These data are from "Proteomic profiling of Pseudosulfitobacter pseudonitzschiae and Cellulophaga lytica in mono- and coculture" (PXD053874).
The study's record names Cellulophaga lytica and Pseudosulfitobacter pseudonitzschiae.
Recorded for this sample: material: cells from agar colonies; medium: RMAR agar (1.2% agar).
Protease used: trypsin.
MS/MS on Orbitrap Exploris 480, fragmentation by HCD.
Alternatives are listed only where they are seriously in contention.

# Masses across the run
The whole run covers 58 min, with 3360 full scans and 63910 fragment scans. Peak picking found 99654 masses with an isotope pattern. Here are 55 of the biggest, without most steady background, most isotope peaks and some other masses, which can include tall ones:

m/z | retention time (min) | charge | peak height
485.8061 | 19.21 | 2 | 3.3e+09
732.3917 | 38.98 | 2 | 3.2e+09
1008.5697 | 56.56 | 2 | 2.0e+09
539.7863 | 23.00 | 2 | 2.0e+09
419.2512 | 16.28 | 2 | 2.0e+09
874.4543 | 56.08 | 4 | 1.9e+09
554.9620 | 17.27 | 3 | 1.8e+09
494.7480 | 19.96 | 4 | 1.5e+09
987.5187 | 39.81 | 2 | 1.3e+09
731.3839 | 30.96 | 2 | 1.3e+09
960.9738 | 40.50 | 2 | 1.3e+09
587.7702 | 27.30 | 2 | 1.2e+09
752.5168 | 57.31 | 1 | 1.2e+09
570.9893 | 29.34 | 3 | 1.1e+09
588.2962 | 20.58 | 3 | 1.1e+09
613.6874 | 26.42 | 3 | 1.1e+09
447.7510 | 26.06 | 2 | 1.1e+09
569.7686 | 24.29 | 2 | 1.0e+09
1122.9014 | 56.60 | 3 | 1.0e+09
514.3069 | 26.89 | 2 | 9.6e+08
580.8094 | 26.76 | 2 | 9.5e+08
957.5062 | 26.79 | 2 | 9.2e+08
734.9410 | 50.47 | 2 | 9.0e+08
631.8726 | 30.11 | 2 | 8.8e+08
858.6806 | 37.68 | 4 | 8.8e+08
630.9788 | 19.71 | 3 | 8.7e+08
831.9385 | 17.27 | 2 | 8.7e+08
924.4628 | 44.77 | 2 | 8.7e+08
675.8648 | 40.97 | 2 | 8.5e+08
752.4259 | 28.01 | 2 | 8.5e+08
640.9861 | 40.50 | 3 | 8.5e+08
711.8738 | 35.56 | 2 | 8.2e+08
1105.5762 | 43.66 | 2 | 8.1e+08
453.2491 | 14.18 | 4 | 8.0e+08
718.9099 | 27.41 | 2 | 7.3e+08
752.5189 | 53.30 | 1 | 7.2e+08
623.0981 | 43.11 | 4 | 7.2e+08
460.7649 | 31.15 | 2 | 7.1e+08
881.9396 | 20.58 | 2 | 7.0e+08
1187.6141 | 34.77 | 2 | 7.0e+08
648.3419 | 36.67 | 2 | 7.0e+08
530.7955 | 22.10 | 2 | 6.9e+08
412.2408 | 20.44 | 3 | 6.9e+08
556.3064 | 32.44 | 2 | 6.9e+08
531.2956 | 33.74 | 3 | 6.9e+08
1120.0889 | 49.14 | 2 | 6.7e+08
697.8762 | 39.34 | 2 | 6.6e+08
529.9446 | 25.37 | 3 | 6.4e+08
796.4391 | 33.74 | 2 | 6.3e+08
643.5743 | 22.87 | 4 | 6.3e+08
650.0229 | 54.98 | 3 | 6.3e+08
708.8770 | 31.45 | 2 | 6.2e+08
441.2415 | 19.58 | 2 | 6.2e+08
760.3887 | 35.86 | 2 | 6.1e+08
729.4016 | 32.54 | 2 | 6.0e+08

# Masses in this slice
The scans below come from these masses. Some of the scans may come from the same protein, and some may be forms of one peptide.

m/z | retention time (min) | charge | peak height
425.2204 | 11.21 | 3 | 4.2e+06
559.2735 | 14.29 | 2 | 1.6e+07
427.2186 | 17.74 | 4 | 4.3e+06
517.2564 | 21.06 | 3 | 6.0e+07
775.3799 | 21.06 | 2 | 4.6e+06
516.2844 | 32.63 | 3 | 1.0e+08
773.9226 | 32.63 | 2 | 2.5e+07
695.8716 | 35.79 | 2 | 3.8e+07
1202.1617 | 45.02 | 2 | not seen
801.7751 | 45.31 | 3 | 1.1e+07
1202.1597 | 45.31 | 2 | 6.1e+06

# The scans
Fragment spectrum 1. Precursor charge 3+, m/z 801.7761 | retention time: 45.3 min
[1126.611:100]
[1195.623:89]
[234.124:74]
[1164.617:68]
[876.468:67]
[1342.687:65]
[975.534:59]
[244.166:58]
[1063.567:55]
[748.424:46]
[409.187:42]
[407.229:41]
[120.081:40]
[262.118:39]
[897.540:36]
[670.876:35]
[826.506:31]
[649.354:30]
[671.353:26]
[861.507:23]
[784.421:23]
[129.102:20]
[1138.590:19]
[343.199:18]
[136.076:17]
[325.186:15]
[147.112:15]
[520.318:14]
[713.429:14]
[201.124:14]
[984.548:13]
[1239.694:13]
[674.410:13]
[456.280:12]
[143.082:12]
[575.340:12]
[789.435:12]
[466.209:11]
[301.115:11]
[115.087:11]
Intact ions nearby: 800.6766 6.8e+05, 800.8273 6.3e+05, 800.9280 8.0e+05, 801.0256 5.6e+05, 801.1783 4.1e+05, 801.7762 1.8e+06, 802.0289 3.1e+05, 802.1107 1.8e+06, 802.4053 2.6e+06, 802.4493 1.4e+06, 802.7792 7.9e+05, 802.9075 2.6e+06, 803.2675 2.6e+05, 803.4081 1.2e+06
Explained peaks:
115.087: a2+
129.102: y1-H2O+
136.076: imm(Y)
143.082: b2+
147.112: y1+
201.124: internal SL
244.166: y2+
301.115: internal AGGD
325.186: y5++
343.199: b4+
407.229: y3+
456.280: b5+
520.318: y4+
649.354: y5+
670.876: b14++
713.429: b7+
748.424: y6+
826.506: b8+
861.507: y7+
897.540: b9+
1063.567: y9+
1126.611: b12+
1164.617: y10+
1239.694: b13+
Peptide matches:
* AASLIKEIAGGDITSDIVELYPK (very strong, 99%)
Protein: Phenylalanine--tRNA ligase beta subunit (pheT, F0R9Z1)
Likely interfering peptide: NFFGYVSDVTDIVK, 2+, precursor 802.40. Ions: b2+ 262.118, b3+ 409.187, b4+ 466.209, y5+ 575.340, y6+ 674.410, y7+ 789.435, y8+ 876.468, y9+ 975.534, y11+ 1195.623, y12+ 1342.687

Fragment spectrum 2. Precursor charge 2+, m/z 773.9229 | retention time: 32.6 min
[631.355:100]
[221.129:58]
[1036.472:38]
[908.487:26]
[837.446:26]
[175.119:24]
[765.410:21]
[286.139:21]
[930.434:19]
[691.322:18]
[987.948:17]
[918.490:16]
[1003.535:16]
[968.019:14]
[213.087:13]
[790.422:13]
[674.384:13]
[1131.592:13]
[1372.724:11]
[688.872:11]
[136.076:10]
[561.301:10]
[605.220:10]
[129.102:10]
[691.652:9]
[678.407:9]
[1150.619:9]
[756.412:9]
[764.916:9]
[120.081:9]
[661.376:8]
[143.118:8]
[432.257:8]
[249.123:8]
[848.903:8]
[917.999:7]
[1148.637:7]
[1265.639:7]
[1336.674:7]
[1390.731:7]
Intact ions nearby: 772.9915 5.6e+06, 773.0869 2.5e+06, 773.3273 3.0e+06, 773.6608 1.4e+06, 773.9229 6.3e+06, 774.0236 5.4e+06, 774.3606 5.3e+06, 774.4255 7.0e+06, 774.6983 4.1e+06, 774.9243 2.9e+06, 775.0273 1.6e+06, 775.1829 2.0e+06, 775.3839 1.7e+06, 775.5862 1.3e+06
Explained peaks:
136.076: imm(Y)
143.118: a2+
175.119: y1+
286.139: b3+
631.355: y10++
661.376: y5-NH3+
678.407: y5+
688.872: y11++
764.916: p-H2O++
765.410: p-NH3++
790.422: y6-NH3+
1003.535: y8-NH3+
1131.592: y9-NH3+
1372.724: b12+
Peptide matches:
* GIDIQNVEYALRR (strong, 90%)
Protein: Phenylalanine--tRNA ligase beta subunit (pheT, F0R9Z1)
Likely interfering peptide: TFPDYNDMADNKAYLESVAR, 3+, precursor 774.02. Ions: b2+ 249.123, y4+ 432.257, y5+ 561.301, y6+ 674.384, y7+ 837.446, y8+ 908.487, y10+ 1150.619

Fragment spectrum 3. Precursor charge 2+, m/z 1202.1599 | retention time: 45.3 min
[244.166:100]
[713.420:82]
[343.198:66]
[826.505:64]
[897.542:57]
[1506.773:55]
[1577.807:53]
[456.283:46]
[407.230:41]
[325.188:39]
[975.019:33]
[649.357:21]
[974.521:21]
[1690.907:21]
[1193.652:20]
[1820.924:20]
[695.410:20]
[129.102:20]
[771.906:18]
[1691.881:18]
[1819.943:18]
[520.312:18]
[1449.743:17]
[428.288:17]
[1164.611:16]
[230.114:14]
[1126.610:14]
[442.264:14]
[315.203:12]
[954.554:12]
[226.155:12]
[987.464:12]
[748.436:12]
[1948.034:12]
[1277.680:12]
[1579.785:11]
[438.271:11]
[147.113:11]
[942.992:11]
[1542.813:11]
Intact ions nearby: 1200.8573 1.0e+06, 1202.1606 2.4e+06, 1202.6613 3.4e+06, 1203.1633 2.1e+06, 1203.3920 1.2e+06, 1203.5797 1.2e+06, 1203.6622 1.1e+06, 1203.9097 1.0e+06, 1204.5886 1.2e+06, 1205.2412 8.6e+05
Same neutral mass as scan 1, in a different charge state and at about the same time. Recurring here: that scan's b9+, b12+, y1+, y2+, y3+, y4+, y5+ and y10+.
Explained peaks:
129.102: y1-H2O+
147.113: y1+
226.155: y2-H2O+
230.114: b3+
244.166: y2+
315.203: a4+
325.188: b4-H2O+
343.198: b4+
407.230: y3+
428.288: a5+
438.271: b5-H2O+
442.264: internal KEIA
456.283: b5+
520.312: y4+
649.357: y5+
695.410: b7-H2O+
713.420: b7+
771.906: b16++
826.505: b8+
897.542: b9+
954.554: b10+
974.521: y18++
975.019: y18++ isotope
1126.610: b12+
1164.611: y10+
1193.652: p-NH3++
1449.743: y13+
1506.773: y14+
1542.813: b16+
1577.807: y15+
1690.907: y16+
1819.943: y17+
1948.034: y18+
Peptide matches:
* AASLIKEIAGGDITSDIVELYPK (very strong, 99%)
Protein: Phenylalanine--tRNA ligase beta subunit (pheT, F0R9Z1)

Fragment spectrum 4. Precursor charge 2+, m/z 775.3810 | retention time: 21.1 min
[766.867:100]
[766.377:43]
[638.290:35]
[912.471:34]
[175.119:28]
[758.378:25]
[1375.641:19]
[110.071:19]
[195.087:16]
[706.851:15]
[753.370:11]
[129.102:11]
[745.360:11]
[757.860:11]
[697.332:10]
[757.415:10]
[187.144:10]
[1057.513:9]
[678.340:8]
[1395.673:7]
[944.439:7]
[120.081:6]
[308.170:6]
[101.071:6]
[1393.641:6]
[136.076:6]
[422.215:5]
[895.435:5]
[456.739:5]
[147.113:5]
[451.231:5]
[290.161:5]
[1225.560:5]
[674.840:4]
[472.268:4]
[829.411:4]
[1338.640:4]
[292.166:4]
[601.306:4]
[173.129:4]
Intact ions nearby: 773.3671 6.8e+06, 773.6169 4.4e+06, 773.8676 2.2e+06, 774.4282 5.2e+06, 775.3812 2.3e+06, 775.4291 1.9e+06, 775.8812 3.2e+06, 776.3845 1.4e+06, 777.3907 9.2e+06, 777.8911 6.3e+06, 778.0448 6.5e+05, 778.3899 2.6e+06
Explained peaks:
110.071: imm(H)
120.081: imm(F)
175.119: y1+
195.087: b2+
290.161: b3-H2O+
308.170: b3+
422.215: b4+
451.231: y3+
456.739: y7++
638.290: b6+
678.340: y11++
706.851: y12++
766.377: p-H2O++
766.867: p-NH3++
912.471: y7+
1225.560: y10-NH3+
1338.640: y11-NH3+
1375.641: b12+
1395.673: y12-NH3+
Peptide matches:
* HGLNTDASFRFER (very strong, 99%)
Protein: Phenylalanine--tRNA ligase beta subunit (pheT, F0R9Z1)

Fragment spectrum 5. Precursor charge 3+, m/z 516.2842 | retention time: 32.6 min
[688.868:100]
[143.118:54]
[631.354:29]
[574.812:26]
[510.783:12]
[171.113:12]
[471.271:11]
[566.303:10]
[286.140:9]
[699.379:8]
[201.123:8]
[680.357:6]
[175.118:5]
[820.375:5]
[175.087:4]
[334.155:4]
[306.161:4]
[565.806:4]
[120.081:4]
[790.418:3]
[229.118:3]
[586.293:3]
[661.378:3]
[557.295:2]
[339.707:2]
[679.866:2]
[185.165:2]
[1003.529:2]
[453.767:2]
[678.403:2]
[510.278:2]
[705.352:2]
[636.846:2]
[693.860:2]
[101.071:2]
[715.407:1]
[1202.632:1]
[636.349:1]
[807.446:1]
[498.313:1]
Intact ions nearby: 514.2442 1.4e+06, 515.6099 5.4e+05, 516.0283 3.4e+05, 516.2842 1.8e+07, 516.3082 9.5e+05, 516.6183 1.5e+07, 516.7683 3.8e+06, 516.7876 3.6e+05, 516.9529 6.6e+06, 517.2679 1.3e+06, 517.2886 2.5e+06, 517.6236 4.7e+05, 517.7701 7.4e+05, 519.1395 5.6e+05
The same neutral mass as scan 2, at another charge and at about the same time. Shared peaks include that scan's b3+, y1+, y5+, y10++ and y11++.
Explained peaks:
101.071: imm(Q)
143.118: a2+
171.113: b2+
175.118: y1+
201.123: internal ID-CO
229.118: internal ID
286.140: b3+
339.707: y5++
498.313: y4-NH3+
510.278: p-H2O+++
510.783: y8++
565.806: y9-H2O++
566.303: y9-NH3++
574.812: y9++
631.354: y10++
661.378: y5-NH3+
678.403: y5+
679.866: y11-H2O++
680.357: y11-NH3++
688.868: y11++
790.418: y6-NH3+
807.446: y6+
1003.529: y8-NH3+
Peptide matches:
* GIDIQNVEYALRR (very strong, 99%)
Protein: Phenylalanine--tRNA ligase beta subunit (pheT, F0R9Z1)

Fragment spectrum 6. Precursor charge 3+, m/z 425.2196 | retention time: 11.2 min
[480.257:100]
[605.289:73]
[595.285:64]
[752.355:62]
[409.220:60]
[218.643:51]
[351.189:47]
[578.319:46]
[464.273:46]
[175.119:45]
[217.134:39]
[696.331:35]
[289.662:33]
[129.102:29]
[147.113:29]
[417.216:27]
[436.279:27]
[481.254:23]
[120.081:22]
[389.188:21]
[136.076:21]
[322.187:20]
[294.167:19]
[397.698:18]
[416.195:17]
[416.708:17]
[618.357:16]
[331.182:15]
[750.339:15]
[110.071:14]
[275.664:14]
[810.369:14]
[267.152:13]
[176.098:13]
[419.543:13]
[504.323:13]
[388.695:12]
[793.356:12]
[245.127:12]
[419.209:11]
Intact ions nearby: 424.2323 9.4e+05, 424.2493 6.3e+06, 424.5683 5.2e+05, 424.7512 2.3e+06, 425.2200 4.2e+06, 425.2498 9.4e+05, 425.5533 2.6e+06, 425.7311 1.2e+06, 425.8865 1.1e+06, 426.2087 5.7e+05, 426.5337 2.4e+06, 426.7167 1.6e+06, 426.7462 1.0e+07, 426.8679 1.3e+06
Explained peaks:
110.071: imm(H)
120.081: imm(F)
175.119: y1+
176.098: b3++
289.662: b5++
294.167: b2+
322.187: y2+
331.182: b6-H2O++
351.189: b3+
388.695: b7-H2O++
389.188: b7-NH3++
397.698: b7++
409.220: y3+
419.543: p-NH3+++
436.279: a4+
464.273: b4+
480.257: y4+
578.319: b5+
595.285: y5+
696.331: y6+
810.369: y7+
Peptide matches:
* RHGLNTDASFR (very strong, 99%)
Protein: Phenylalanine--tRNA ligase beta subunit (pheT, F0R9Z1)

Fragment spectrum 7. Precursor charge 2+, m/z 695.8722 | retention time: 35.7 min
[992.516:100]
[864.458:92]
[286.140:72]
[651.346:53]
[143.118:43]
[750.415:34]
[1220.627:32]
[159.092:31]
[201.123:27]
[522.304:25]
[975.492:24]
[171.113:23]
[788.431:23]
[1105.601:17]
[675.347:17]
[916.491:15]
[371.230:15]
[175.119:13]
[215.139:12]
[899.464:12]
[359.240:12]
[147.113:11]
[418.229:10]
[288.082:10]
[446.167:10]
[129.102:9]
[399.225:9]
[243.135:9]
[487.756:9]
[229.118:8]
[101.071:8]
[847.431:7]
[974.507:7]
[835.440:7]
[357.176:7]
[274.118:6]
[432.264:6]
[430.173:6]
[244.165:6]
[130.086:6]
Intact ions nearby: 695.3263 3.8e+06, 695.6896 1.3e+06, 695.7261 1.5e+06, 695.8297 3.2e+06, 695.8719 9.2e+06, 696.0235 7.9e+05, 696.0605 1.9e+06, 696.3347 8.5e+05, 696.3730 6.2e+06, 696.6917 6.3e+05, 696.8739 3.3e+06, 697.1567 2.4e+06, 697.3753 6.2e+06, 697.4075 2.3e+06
Relative to scan 5, the neutral mass is about 156.10 Da lighter. Shared peaks include that scan's b2+, b3+ and y1+. Shifted by that mass: scan 5's y5+ to 522.304 (y4+ here), y6+ to 651.346 (y5+ here).
Explained peaks:
101.071: imm(Q)
143.118: a2+
171.113: b2+
175.119: y1+
201.123: internal ID-CO
229.118: internal ID
286.140: b3+
357.176: internal DIQ
359.240: y3+
371.230: a4+
399.225: b4+
487.756: y8-H2O++
522.304: y4+
651.346: y5+
750.415: y6+
847.431: y7-NH3+
864.458: y7+
974.507: y8-H2O+
975.492: y8-NH3+
992.516: y8+
1105.601: y9+
1220.627: y10+
Peptide matches:
* GIDIQNVEYALR (very strong, 99%)
Protein: Phenylalanine--tRNA ligase beta subunit (pheT, F0R9Z1)
Likely interfering peptide: GDDWQINEWVK, 2+, precursor 695.33. Ions: y1+ 147.113, b3+ 288.082, y3+ 432.264, y5+ 675.347, y6+ 788.431, y7+ 916.491

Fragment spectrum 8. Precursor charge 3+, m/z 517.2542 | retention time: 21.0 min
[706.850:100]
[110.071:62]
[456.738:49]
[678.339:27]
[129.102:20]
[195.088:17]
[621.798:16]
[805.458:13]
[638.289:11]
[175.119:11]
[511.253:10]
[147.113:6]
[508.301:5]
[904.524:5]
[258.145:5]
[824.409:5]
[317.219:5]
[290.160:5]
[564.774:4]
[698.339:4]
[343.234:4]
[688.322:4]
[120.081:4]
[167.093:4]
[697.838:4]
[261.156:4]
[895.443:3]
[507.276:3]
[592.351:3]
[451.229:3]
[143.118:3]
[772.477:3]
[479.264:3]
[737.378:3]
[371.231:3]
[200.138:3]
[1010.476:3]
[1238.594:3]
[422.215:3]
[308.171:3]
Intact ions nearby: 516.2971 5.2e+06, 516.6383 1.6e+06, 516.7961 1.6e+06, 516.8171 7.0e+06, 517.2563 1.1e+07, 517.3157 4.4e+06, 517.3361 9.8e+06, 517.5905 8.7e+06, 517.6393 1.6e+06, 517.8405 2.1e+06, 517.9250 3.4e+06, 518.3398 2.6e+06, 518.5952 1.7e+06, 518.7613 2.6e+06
Same neutral mass as scan 4, at another charge and at about the same time. The peaks in common include scan 4's b3+, b4+, b6+, y1+, y3+, y7++, y11++ and y12++.
Explained peaks:
110.071: imm(H)
120.081: imm(F)
167.093: a2+
175.119: y1+
195.088: b2+
290.160: b3-H2O+
308.171: b3+
422.215: b4+
451.229: y3+
456.738: y7++
511.253: p-H2O+++
564.774: y9++
621.798: y10++
638.289: b6+
678.339: y11++
688.322: b12++
697.838: y12-H2O++
698.339: y12-NH3++
706.850: y12++
737.378: y5-NH3+
824.409: y6-NH3+
895.443: y7-NH3+
1010.476: y8-NH3+
Peptide matches:
* HGLNTDASFRFER (very strong, 99%)
Protein: Phenylalanine--tRNA ligase beta subunit (pheT, F0R9Z1)
Likely interfering peptide: KVNVLAFNK, 2+, precursor 516.82. Ions: y1+ 147.113, y2+ 261.156, y4+ 479.264, b7+ 772.477, y7+ 805.458, y8+ 904.524

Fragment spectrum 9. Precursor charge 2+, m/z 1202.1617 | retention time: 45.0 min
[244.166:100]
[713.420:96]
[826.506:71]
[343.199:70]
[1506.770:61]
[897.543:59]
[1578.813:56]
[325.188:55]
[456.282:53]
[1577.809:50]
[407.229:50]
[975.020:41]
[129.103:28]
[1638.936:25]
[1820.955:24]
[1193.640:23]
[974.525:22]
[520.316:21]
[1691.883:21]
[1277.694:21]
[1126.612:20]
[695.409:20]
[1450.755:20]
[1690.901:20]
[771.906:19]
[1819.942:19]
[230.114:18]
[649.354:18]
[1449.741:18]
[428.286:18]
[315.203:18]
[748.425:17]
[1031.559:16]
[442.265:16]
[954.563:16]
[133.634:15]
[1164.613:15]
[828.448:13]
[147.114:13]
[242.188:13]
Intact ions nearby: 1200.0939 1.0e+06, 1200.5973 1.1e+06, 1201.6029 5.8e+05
Same neutral mass as scan 1, at another charge and at about the same time. Shared peaks include that scan's b12+, y1+, y2+, y3+, y4+, y5+, y6+ and y10+.
Explained peaks:
129.103: y1-H2O+
147.114: y1+
230.114: b3+
242.188: internal IK
244.166: y2+
315.203: a4+
325.188: b4-H2O+
343.199: b4+
407.229: y3+
428.286: a5+
442.265: internal KEIA
456.282: b5+
520.316: y4+
649.354: y5+
695.409: b7-H2O+
713.420: b7+
748.425: y6+
771.906: b16++
826.506: b8+
828.448: b17++
897.543: b9+
954.563: b10+
974.525: y18++
975.020: y18++ isotope
1126.612: b12+
1164.613: y10+
1193.640: p-NH3++
1277.694: y11+
1449.741: y13+
1450.755: y13+ isotope
1506.770: y14+
1577.809: y15+
1578.813: y15+ isotope
1690.901: y16+
1819.942: y17+
1820.955: y17+ isotope
Peptide matches:
* AASLIKEIAGGDITSDIVELYPK (very strong, 99%)
Protein: Phenylalanine--tRNA ligase beta subunit (pheT, F0R9Z1)

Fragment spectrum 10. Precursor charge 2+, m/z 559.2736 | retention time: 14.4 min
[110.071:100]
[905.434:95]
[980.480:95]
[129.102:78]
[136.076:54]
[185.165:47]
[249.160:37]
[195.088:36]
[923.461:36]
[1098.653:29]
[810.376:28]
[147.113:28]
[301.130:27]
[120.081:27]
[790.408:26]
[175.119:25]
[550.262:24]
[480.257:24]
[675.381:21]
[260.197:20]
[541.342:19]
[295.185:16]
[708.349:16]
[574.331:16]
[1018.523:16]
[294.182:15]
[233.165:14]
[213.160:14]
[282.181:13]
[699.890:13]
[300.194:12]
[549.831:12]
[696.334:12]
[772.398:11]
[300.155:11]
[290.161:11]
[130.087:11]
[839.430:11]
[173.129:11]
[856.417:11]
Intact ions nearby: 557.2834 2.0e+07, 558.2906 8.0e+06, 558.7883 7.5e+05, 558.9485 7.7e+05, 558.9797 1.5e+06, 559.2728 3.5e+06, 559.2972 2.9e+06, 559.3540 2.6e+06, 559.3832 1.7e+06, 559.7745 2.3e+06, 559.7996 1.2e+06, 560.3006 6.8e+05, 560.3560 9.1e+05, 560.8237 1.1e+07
Against scan 6, the neutral mass is about 156.10 Da lighter. Shared peaks include scan 6's y1+, y4+, y6+ and y7+. Shifted by that mass: that scan's b3+ to 195.088 (b2+ here).
Explained peaks:
110.071: imm(H)
120.081: imm(F)
175.119: y1+
195.088: b2+
290.161: b3-H2O+
480.257: y4+
696.334: y6+
810.376: y7+
923.461: y8+
980.480: y9+
Peptide matches:
* HGLNTDASFR (very strong, 99%)
Protein: Phenylalanine--tRNA ligase beta subunit (pheT, F0R9Z1)
Likely interfering peptide: VLDDTAVQTR, 2+, precursor 559.30. Ions: b2+ 213.160, y5+ 574.331, y6+ 675.381, y7+ 790.408, y8+ 905.434, y9+ 1018.523

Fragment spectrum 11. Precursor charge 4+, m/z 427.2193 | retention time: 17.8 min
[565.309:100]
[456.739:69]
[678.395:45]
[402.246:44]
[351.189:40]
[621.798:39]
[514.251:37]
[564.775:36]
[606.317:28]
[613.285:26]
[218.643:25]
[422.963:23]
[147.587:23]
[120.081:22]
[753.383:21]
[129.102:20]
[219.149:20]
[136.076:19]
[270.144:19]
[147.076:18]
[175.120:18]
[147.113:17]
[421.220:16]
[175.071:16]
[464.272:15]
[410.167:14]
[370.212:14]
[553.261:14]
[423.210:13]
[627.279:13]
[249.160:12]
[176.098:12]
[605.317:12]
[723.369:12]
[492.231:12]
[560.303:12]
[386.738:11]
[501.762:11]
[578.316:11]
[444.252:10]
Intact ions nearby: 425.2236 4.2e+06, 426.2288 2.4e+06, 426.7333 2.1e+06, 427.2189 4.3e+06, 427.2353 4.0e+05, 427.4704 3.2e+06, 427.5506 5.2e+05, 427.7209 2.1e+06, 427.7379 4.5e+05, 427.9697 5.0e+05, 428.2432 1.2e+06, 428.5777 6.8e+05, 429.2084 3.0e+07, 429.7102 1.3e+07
Relative to scan 4, the neutral mass is about 156.10 Da heavier. The peaks in common include that scan's y1+ and y7++. Shifted by that mass: that scan's b2+ to 351.189 (b3+ here), b3+ to 464.272 (b4+ here), b4+ to 578.316 (b5+ here).
Explained peaks:
120.081: imm(F)
147.587: b2++
175.120: y1+
176.098: b3++
351.189: b3+
421.220: y6++
422.963: p-NH3++++
423.210: p-NH3++++ isotope
456.739: y7++
464.272: b4+
514.251: y8++
560.303: b5-H2O+
564.775: y9++
578.316: b5+
613.285: y10-NH3++
621.798: y10++
Peptide matches:
* RHGLNTDASFRFER (very strong, 99%)
Protein: Phenylalanine--tRNA ligase beta subunit (pheT, F0R9Z1)

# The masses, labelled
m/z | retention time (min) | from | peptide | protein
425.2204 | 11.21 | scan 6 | RHGLNTDASFR | pheT
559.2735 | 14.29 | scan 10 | HGLNTDASFR | pheT
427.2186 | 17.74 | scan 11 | RHGLNTDASFRFER | pheT
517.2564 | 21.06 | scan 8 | HGLNTDASFRFER | pheT
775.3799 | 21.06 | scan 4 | HGLNTDASFRFER | pheT
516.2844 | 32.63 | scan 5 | GIDIQNVEYALRR | pheT
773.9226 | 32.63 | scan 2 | GIDIQNVEYALRR | pheT
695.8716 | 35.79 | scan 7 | GIDIQNVEYALR | pheT
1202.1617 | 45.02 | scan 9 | AASLIKEIAGGDITSDIVELYPK | pheT
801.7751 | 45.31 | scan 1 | AASLIKEIAGGDITSDIVELYPK | pheT
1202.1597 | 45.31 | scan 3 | AASLIKEIAGGDITSDIVELYPK | pheT

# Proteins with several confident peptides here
- Scans 1, 2, 3, 4, 5, 6, 7, 8, 9, 10 and 11: 7 peptides of Phenylalanine--tRNA ligase beta subunit (pheT, F0R9Z1). These scans cover residues 363-412 of its 808 residues.